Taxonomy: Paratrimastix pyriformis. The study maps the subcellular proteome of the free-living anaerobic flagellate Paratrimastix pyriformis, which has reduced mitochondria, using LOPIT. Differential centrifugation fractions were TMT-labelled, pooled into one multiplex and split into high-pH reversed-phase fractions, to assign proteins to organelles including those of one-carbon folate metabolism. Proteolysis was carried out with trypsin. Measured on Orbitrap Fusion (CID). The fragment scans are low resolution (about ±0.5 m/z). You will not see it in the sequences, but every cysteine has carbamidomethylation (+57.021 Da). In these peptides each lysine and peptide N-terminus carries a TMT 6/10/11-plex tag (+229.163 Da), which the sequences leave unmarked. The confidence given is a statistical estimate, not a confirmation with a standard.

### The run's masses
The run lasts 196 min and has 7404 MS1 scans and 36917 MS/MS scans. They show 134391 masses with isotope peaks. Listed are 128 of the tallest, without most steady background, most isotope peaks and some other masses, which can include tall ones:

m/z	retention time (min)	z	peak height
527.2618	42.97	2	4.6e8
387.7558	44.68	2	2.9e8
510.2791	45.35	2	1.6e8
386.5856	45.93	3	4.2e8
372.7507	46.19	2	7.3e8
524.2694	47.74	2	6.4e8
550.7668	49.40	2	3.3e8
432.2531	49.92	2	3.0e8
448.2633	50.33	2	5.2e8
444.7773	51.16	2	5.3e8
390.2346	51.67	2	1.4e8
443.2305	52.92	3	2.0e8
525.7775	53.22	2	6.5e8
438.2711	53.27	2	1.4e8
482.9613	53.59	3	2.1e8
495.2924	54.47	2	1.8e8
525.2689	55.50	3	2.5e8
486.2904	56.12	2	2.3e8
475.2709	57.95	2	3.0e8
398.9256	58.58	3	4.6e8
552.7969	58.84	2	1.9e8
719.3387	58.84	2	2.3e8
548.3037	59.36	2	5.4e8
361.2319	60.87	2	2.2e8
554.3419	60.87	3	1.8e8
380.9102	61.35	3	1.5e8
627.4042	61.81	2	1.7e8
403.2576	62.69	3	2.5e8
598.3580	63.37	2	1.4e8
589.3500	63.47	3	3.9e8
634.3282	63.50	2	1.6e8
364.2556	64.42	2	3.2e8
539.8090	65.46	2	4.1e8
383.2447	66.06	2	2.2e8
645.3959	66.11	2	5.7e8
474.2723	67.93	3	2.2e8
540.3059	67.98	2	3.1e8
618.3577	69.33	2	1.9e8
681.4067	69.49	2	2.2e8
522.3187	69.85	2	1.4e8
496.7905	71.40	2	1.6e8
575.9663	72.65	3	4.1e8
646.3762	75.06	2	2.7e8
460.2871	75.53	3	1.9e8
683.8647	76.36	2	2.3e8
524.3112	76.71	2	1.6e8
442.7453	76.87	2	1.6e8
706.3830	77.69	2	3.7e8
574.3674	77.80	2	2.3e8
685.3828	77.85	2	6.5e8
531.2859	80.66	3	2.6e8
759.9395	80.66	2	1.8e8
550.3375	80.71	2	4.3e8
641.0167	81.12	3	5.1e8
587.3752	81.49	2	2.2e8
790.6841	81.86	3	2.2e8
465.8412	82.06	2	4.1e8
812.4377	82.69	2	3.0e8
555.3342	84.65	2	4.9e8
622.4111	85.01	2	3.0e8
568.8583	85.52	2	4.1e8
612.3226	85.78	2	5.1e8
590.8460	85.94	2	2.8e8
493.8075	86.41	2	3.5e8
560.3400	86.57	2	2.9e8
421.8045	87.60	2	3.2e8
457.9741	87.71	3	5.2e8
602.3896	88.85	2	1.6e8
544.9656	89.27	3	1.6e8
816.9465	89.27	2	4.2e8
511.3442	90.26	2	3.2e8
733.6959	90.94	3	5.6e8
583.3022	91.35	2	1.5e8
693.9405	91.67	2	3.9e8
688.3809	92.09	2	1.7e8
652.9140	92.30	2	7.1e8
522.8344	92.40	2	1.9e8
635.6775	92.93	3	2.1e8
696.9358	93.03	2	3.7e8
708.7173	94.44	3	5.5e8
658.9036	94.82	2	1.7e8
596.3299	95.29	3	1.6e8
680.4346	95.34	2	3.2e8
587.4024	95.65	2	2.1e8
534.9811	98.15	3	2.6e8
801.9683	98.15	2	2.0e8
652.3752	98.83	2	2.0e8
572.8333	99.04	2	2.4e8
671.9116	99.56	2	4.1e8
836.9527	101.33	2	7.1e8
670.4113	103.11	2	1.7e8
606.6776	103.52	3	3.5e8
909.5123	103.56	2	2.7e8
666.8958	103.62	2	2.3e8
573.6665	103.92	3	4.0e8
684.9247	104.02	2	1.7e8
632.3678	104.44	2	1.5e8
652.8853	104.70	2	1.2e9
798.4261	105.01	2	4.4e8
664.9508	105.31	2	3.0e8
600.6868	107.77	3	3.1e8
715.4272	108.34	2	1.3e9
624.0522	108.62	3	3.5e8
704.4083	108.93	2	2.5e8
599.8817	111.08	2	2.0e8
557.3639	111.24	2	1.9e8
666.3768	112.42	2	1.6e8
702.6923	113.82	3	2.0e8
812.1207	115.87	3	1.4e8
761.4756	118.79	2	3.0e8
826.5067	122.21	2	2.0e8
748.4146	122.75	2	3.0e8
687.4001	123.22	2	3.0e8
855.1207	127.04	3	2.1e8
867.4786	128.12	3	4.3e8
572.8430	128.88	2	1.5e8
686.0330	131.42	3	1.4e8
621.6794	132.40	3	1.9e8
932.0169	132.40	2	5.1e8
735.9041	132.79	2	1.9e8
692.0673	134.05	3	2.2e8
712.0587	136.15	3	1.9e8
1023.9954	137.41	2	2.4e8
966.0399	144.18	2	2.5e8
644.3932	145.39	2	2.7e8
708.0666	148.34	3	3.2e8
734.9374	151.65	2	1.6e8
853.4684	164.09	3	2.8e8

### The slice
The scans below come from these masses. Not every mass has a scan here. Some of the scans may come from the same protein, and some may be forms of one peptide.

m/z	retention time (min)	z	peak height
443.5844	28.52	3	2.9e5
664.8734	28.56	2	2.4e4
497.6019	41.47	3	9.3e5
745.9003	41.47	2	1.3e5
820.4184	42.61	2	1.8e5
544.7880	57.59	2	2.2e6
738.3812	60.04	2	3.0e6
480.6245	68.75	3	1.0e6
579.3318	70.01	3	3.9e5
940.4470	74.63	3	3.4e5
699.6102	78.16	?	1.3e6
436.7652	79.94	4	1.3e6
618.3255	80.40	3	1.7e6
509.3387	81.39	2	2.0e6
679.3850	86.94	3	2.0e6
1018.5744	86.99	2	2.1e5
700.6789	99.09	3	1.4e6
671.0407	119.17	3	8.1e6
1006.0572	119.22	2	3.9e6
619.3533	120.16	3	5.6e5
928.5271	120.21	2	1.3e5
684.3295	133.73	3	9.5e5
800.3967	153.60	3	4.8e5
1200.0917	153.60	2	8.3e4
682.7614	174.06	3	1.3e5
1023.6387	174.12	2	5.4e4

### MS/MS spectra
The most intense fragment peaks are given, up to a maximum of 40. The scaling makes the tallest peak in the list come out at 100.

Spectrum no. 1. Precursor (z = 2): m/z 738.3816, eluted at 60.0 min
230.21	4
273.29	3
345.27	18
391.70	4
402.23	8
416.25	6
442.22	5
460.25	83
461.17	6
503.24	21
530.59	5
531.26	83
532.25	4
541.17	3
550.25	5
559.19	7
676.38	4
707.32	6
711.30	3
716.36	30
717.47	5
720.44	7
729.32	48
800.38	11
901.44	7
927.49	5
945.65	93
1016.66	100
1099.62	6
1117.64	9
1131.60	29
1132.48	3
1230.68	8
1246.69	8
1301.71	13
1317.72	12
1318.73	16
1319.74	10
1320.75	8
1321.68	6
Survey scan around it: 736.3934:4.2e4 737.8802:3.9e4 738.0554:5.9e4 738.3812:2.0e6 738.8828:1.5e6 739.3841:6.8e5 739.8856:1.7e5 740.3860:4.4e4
Peak annotations: 345.27 [b1], 402.23 [b2], 442.22 [y4-H2O], 460.25 [y4], 461.17 [y4 M+1], 503.24 [a3], 531.26 [b3], 532.25 [b3 M+1], 676.38 [y6], 711.30 [b5-H2O], 800.38 [b6], 901.44 [b7], 927.49 [y9-H2O], 945.65 [y9], 1016.66 [b8], 1099.62 [b9-H2O], 1117.64 [b9], 1131.60 [y11], 1132.48 [y11 M+1], 1230.68 [b10], 1301.71 [b11]
Top candidate: DGEPTATDTLAR
Confidence in the match: very strong

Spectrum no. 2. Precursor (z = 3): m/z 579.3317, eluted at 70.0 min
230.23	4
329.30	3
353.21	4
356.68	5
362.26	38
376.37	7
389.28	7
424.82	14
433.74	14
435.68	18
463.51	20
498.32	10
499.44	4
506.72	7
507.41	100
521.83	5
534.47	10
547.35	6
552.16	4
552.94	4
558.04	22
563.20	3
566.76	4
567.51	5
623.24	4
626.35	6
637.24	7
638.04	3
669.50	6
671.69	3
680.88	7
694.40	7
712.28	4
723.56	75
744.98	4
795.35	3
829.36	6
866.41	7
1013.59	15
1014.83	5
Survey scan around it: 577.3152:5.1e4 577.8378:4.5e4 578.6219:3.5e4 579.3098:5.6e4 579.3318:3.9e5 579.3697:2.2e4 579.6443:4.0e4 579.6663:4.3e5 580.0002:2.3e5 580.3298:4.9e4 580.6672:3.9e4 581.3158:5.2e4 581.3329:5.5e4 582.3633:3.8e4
Peak annotations: 362.26 [y4^2], 376.37 [y1], 424.82 [b6-H2O^2], 433.74 [b6^2], 435.68 [y5^2], 463.51 [y2], 498.32 [b7-H2O^2], 507.41 [b7^2], 521.83 [y7^2], 626.35 [y3], 680.88 [b10^2], 694.40 [b4], 723.56 [y4], 795.35 [b5], 866.41 [b6], 1013.59 [b7]
Top candidate: HTLITAM[Oxidation]PYSK
Confidence in the match: very strong

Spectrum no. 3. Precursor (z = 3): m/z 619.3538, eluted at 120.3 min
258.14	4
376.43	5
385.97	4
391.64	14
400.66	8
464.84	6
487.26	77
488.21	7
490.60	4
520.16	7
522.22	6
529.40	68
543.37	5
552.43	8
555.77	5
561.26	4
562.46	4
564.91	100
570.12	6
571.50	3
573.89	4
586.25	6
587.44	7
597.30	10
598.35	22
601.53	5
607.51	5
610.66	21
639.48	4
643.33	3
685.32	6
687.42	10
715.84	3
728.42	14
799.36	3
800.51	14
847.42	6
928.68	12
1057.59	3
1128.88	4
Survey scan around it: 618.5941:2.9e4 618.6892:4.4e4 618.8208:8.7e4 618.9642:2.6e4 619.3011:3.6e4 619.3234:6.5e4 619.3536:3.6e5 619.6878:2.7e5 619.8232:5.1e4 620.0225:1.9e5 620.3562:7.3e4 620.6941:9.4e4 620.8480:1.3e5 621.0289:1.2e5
Peak annotations: 400.66 [y8^2 or b6^2], 487.26 [y5], 488.21 [y5 M+1], 529.40 [b8^2], 564.91 [b9^2], 586.25 [b4], 597.30 [y6-H2O], 598.35 [y6-NH3], 685.32 [b11^2], 687.42 [b5], 728.42 [y7], 799.36 [y8], 800.51 [b6], 928.68 [b7 or y9], 1057.59 [b8]
Top candidate: TIAATLQEALQPGSAR
Confidence in the match: strong

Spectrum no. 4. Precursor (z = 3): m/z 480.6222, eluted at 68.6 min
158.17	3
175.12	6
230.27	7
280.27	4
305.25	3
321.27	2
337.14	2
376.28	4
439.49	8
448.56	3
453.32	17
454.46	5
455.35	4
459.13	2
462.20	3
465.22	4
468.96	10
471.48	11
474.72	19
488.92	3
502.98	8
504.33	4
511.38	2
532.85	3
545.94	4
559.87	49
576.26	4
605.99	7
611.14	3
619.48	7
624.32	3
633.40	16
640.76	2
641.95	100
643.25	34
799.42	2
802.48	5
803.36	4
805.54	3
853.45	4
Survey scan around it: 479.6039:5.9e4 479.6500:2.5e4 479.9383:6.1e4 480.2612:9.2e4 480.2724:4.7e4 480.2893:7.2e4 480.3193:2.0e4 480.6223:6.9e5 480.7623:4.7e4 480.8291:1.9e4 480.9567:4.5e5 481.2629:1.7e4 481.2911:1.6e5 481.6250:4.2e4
Peak annotations: 158.17 [y1-NH3], 175.12 [y1], 305.25 [y2-NH3], 453.32 [b5^2], 474.72 [parent-H2O^3], 502.98 [b6^2], 559.87 [b7^2], 633.40 [b8^2], 853.45 [y8]
Top candidate: KGGGFVNFR
Confidence in the match: moderate

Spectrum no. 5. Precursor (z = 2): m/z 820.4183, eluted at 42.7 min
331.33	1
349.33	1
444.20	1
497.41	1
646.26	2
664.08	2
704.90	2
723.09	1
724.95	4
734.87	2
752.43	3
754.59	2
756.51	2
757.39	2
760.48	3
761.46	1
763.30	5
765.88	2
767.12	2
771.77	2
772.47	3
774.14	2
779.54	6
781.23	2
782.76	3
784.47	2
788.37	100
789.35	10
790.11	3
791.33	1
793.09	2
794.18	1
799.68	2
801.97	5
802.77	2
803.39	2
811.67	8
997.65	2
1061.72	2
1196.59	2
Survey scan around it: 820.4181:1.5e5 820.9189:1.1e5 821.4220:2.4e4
Peak annotations: 1196.59 [y11]
Top candidate: TIAQTNM[Oxidation]NATSSR
Confidence in the match: strong

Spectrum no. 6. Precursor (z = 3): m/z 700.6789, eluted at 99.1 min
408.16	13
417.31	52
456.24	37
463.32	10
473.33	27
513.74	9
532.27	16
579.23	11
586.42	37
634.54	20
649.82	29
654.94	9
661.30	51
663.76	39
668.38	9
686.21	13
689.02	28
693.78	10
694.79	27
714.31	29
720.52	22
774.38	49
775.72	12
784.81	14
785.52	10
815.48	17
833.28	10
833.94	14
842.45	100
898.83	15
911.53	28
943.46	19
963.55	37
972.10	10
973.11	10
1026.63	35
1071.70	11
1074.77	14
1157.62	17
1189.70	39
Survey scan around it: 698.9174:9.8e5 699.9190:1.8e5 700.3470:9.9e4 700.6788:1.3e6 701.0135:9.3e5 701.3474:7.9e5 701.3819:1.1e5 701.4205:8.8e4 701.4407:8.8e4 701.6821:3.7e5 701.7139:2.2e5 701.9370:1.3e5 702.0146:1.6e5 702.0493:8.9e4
Peak annotations: 417.31 [y3], 456.24 [y7^2], 473.33 [b2], 513.74 [y8^2], 532.27 [y4], 579.23 [y9^2], 586.42 [b3], 634.54 [y10-H2O^2], 654.94 [b9-H2O^2], 661.30 [y5], 663.76 [b9^2], 693.78 [y11^2], 694.79 [parent-H2O^3], 714.31 [b4], 720.52 [b10^2], 774.38 [y6], 784.81 [b11^2], 815.48 [b5], 842.45 [b12^2], 898.83 [b13^2], 911.53 [y7], 943.46 [b6], 963.55 [b14^2], 1026.63 [y8], 1074.77 [b7], 1157.62 [y9], 1189.70 [b8]
Top candidate: DQLQTQMDHLEDLER
Confidence in the match: very strong

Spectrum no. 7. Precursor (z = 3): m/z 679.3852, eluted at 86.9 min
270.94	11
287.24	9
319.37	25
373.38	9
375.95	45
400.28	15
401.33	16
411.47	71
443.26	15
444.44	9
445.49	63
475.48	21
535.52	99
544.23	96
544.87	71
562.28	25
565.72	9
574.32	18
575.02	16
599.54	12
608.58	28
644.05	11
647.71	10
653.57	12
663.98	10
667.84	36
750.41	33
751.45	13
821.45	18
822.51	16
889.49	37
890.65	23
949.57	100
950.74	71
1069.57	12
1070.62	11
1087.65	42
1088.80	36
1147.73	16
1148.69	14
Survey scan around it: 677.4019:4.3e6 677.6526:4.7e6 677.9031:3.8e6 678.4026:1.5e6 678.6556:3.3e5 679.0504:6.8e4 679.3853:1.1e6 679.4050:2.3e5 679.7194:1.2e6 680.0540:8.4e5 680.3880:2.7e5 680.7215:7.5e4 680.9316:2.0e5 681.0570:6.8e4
Peak annotations: 319.37 [b5^2], 375.95 [b6^2], 411.47 [b7^2], 443.26 [b3], 445.49 [y6^2], 475.48 [b8^2], 544.23 [y8^2], 562.28 [y3], 574.32 [b10^2], 599.54 [y9-H2O^2], 608.58 [y9^2], 644.05 [y10^2], 750.41 [b6], 751.45 [b6 M+1], 821.45 [b7], 889.49 [y6], 890.65 [y6 M+1], 949.57 [b8], 950.74 [b8 M+1], 1069.57 [y8-H2O], 1087.65 [y8], 1088.80 [y8 M+1], 1147.73 [b10], 1148.69 [b10 M+1]
Top candidate: VGGPPLAQPTPTEGEK
Confidence in the match: strong

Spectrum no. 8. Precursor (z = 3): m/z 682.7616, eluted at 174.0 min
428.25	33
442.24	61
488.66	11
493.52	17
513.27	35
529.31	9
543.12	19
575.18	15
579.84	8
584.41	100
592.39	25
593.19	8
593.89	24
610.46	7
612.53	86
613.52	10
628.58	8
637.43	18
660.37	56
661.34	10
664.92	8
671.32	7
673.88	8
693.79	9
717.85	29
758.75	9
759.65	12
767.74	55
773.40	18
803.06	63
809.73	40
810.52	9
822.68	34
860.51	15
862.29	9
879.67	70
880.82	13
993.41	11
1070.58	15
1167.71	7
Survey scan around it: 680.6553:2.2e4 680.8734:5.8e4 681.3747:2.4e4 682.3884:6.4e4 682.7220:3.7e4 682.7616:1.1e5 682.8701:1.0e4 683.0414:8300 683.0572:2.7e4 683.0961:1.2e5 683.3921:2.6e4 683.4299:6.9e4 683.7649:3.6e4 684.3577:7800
Peak annotations: 442.24 [y4 or b2], 513.27 [y5], 584.41 [y11^2], 593.89 [b10^2], 612.53 [b4 or y12^2], 628.58 [b11-H2O^2], 637.43 [b11^2], 660.37 [y6], 661.34 [y6 M+1], 693.79 [b12^2], 717.85 [y14^2], 767.74 [b13^2 or y15^2], 773.40 [y7], 803.06 [y16^2 or b14^2], 822.68 [b6], 860.51 [y8], 879.67 [b7], 880.82 [b7 M+1], 1070.58 [y10], 1167.71 [y11]
Top candidate: IVAVPLGPPLSLFAPVAR
Confidence in the match: very strong

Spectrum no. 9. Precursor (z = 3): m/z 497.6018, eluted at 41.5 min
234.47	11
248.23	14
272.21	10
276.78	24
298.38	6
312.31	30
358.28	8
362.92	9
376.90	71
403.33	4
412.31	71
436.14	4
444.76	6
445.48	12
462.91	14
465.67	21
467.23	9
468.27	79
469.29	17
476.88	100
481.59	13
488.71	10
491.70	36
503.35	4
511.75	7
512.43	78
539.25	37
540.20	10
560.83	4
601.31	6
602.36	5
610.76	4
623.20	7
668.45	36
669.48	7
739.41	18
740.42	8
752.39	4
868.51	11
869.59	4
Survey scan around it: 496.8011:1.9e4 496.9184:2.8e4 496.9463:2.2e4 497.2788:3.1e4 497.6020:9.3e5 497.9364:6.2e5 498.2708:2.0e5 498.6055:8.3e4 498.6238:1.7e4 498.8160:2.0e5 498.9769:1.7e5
Peak annotations: 248.23 [b3^2], 272.21 [y2], 276.78 [b4^2], 312.31 [b5^2], 358.28 [b2], 376.90 [b6^2], 403.33 [b7-H2O^2], 412.31 [b7^2], 468.27 [y4], 469.29 [y4 M+1], 476.88 [b8^2], 491.70 [parent-H2O^3], 503.35 [b9-H2O^2], 512.43 [b9^2], 539.25 [y5], 540.20 [y5 M+1], 560.83 [b10^2], 601.31 [b11-H2O^2], 668.45 [y6], 669.48 [y6 M+1], 739.41 [y7], 740.42 [y7 M+1], 752.39 [b6], 868.51 [y8], 869.59 [y8 M+1]
Top candidate: GAHGAEAEAPVPR
Confidence in the match: very strong

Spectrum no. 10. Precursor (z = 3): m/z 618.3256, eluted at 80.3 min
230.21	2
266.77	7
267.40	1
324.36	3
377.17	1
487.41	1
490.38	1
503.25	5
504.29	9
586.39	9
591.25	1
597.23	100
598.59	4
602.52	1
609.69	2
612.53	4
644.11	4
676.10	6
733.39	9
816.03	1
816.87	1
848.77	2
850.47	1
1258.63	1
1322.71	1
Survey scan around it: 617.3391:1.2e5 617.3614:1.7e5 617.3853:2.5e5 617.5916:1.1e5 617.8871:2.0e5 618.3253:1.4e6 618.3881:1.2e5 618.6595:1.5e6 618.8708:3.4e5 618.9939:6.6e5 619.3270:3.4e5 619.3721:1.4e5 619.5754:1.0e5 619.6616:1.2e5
Peak annotations: 266.77 [y2^2], 324.36 [y3^2], 503.25 [b3], 612.53 [parent-H2O^3], 676.10 [y9^2], 733.39 [y10^2]
Top candidate: TGDVGM[Oxidation]WVDDKR
Confidence in the match: strong

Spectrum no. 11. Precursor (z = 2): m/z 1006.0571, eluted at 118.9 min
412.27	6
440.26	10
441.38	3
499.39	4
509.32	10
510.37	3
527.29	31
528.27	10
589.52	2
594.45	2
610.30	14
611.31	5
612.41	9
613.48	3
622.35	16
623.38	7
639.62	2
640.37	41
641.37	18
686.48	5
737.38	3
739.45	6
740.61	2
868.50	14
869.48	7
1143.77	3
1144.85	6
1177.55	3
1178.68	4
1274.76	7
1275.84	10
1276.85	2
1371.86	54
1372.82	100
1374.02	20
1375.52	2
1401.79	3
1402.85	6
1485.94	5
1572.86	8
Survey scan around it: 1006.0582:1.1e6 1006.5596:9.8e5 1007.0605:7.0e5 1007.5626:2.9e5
Peak annotations: 412.27 [a2], 440.26 [b2], 441.38 [b2 M+1], 499.39 [a3], 509.32 [b3-H2O], 510.37 [b3-H2O M+1], 527.29 [b3], 528.27 [b3 M+1], 589.52 [y10^2], 610.30 [y5], 611.31 [y5 M+1], 612.41 [a4], 622.35 [b4-H2O], 623.38 [b4-H2O M+1], 640.37 [b4], 641.37 [b4 M+1], 686.48 [y12^2], 737.38 [b5], 739.45 [y6], 740.61 [y6 M+1], 868.50 [y7], 869.48 [y7 M+1], 1143.77 [b9], 1177.55 [y10], 1274.76 [y11], 1371.86 [y12], 1401.79 [b11]
Top candidate: PISLPPPPDEEPQLPR
Confidence in the match: very strong

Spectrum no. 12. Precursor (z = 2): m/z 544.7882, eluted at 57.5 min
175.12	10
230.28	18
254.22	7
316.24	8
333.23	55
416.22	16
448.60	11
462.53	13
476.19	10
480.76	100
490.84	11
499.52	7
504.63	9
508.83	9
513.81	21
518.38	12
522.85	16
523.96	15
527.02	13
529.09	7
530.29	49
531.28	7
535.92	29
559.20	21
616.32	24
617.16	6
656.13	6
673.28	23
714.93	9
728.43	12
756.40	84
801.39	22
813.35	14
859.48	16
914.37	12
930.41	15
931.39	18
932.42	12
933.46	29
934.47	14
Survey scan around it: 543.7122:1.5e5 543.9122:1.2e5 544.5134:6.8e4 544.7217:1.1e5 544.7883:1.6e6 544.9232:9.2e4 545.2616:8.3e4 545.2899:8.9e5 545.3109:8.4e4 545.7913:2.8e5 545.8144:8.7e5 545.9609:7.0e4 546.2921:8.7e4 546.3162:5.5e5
Peak annotations: 175.12 [y1], 333.23 [y3], 416.22 [b1], 530.29 [b2], 531.28 [b2 M+1], 535.92 [parent-H2O^2], 559.20 [y5], 673.28 [y6], 756.40 [b4], 813.35 [b5], 914.37 [b6]
Top candidate: WNPEGTR
Confidence in the match: very strong

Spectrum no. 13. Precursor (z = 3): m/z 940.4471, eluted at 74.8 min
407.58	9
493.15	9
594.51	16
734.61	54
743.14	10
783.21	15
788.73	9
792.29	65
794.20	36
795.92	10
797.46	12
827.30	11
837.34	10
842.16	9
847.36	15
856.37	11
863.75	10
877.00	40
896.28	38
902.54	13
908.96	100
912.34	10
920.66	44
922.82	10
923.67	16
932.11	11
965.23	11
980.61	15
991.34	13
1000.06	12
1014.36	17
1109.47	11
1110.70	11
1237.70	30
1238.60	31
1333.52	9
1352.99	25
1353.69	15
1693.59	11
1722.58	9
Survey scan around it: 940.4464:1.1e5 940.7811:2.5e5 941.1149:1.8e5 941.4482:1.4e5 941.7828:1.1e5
Peak annotations: 407.58 [b6^2], 493.15 [y5], 594.51 [y6], 734.61 [y14^2 or b12^2], 783.21 [b13-H2O^2], 792.29 [b13^2], 794.20 [y8], 847.36 [y16^2 or b15-H2O^2], 856.37 [b15^2], 896.28 [y17^2], 920.66 [b16^2], 980.61 [y9], 1109.47 [y10], 1237.70 [y12], 1352.99 [b11 or y13]
Top candidate: SRPGVSESPPEDDGAEWTVTGSSSR
Confidence in the match: strong

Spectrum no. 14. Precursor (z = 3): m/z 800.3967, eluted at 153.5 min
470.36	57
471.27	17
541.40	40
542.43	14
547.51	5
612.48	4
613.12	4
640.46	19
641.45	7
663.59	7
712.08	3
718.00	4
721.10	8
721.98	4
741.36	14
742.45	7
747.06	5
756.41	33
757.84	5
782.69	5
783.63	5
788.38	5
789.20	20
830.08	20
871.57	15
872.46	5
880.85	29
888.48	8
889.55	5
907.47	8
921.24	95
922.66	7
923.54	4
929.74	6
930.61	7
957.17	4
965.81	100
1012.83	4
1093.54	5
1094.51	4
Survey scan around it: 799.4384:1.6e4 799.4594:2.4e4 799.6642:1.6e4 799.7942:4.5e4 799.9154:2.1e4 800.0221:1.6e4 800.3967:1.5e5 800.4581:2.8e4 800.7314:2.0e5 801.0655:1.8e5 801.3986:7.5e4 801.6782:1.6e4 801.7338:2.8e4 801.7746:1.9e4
Peak annotations: 470.36 [y4], 471.27 [y4 M+1], 541.40 [y5], 542.43 [y5 M+1], 640.46 [y6], 641.45 [y6 M+1], 721.10 [b9^2], 741.36 [y7], 742.45 [y7 M+1], 747.06 [y13^2], 756.41 [b10^2], 830.08 [b11^2], 871.57 [y8-NH3 or b12-H2O^2], 880.85 [b12^2], 888.48 [y8], 889.55 [y8 M+1], 907.47 [b5], 921.24 [b13-H2O^2], 965.81 [b14^2], 1093.54 [b6], 1094.51 [b6 M+1]
Top candidate: QM[Oxidation]DTWWMTDAFTVAPVVR
Confidence in the match: strong

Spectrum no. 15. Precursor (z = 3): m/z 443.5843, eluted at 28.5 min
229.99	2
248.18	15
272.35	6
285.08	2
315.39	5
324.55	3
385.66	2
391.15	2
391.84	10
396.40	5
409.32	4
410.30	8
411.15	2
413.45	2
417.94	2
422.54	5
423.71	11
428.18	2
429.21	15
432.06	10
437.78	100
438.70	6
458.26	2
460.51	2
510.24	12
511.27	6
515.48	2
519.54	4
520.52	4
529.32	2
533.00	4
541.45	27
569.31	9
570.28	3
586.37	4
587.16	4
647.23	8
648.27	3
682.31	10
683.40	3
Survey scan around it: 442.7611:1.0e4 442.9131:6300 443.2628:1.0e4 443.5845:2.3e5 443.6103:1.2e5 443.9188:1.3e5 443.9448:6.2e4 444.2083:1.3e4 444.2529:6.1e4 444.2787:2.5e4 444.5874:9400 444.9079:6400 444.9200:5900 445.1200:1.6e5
Peak annotations: 391.15 [y3-H2O], 409.32 [y3], 410.30 [b5^2], 437.78 [parent-H2O^3], 510.24 [y4], 541.45 [a3], 569.31 [b3], 570.28 [b3 M+1], 647.23 [y5], 648.27 [y5 M+1], 682.31 [b4], 683.40 [b4 M+1]
Top candidate: PNQLHTHPR
Confidence in the match: strong

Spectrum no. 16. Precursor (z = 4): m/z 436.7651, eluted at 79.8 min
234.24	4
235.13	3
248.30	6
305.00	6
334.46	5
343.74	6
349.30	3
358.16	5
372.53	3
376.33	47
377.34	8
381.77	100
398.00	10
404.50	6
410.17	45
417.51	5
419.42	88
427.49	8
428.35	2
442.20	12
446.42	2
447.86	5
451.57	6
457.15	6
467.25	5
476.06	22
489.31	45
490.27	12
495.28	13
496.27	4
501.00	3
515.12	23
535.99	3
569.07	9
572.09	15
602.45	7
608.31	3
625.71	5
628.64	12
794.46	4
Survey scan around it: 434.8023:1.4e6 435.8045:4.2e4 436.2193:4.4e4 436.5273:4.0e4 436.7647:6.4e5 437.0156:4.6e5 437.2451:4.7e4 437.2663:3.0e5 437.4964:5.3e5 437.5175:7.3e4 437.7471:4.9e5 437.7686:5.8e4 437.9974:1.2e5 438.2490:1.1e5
Peak annotations: 358.16 [b2], 376.33 [y1], 377.34 [y1 M+1], 381.77 [b8^3], 398.00 [b5^2], 419.42 [b9^3], 427.49 [y5^2], 446.42 [b6^2], 476.06 [y6^2], 489.31 [y2], 490.27 [y2 M+1], 495.28 [b3], 496.27 [b3 M+1], 515.12 [b7^2], 569.07 [y7^2], 572.09 [b8^2], 602.45 [y3], 608.31 [b4], 628.64 [b9^2], 794.46 [b5]
Top candidate: AGHLWPHNLIK
Confidence in the match: very strong

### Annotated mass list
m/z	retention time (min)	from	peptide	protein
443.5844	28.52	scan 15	PNQLHTHPR	Importin subunit alpha-2 (A0ABQ8UQL1)
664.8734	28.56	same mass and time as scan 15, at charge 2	PNQLHTHPR	Importin subunit alpha-2 (A0ABQ8UQL1)
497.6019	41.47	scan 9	GAHGAEAEAPVPR	Uncharacterized protein (A0ABQ8UMT8)
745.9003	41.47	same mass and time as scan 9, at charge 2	GAHGAEAEAPVPR	Uncharacterized protein (A0ABQ8UMT8)
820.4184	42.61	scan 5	TIAQTNM[Oxidation]NATSSR	Kinesin-like protein (A0ABQ8UK85)
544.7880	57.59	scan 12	WNPEGTR	Intraflagellar transport protein (A0ABQ8URT2)
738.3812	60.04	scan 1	DGEPTATDTLAR	Kinesin-like protein (A0ABQ8UK85)
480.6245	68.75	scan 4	KGGGFVNFR (uncertain)	Kinesin-like protein (A0ABQ8UK85), if the peptide is right
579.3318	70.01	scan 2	HTLITAM[Oxidation]PYSK	Uncharacterized protein (A0ABQ8U5D1)
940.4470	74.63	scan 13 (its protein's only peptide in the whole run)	SRPGVSESPPEDDGAEWTVTGSSSR	RanBP2-type domain-containing protein (A0ABQ8UGJ2) (rests on one peptide)
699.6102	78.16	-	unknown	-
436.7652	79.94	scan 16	AGHLWPHNLIK	Uncharacterized protein (A0ABQ8U5D1)
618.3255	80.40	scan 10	TGDVGM[Oxidation]WVDDKR	Long chain acyl-CoA synthetase 7 (A0ABQ8UPX8)
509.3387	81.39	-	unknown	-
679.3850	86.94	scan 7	VGGPPLAQPTPTEGEK	Intraflagellar transport protein (A0ABQ8URT2)
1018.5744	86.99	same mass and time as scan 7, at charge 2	VGGPPLAQPTPTEGEK	Intraflagellar transport protein (A0ABQ8URT2)
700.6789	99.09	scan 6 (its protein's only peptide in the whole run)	DQLQTQMDHLEDLER	RNA polymerase-associated protein RTF1 (A0ABQ8UCF9) (rests on one peptide)
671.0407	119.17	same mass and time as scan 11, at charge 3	PISLPPPPDEEPQLPR	Uncharacterized protein (A0ABQ8U5D1)
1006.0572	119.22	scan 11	PISLPPPPDEEPQLPR	Uncharacterized protein (A0ABQ8U5D1)
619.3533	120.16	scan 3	TIAATLQEALQPGSAR	Uncharacterized protein (A0ABQ8UMT8)
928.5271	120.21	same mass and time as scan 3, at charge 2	TIAATLQEALQPGSAR	Uncharacterized protein (A0ABQ8UMT8)
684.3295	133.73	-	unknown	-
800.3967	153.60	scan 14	QM[Oxidation]DTWWMTDAFTVAPVVR	Uncharacterized protein (A0ABQ8U5D1)
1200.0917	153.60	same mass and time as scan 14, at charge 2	QM[Oxidation]DTWWMTDAFTVAPVVR	Uncharacterized protein (A0ABQ8U5D1)
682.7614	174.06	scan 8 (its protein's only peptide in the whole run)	IVAVPLGPPLSLFAPVAR	Uncharacterized protein (A0ABQ8UX25) (rests on one peptide)
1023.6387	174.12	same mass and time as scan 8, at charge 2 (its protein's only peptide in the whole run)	IVAVPLGPPLSLFAPVAR	Uncharacterized protein (A0ABQ8UX25) (rests on one peptide)

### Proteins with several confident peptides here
- Scans 1 and 5: 2 peptides of Kinesin-like protein (PAPYR_7349, A0ABQ8UK85). These scans cover residues 222-234 and 253-264 of its 381 residues. Scan 4 may belong here too.
- Scans 2, 11, 14 and 16: 4 peptides of Uncharacterized protein (PAPYR_11845, A0ABQ8U5D1). These scans cover residues 2-17, 108-125, 162-172 and 234-244 of its 248 residues.
- Scans 3 and 9: 2 peptides of Uncharacterized protein (PAPYR_5618, A0ABQ8UMT8). These scans cover residues 1891-1906 and 2251-2263 of its 2352 residues.
- Scans 7 and 12: 2 peptides of Intraflagellar transport protein (PAPYR_2273, A0ABQ8URT2). These scans cover residues 95-101 and 141-156 of its 343 residues.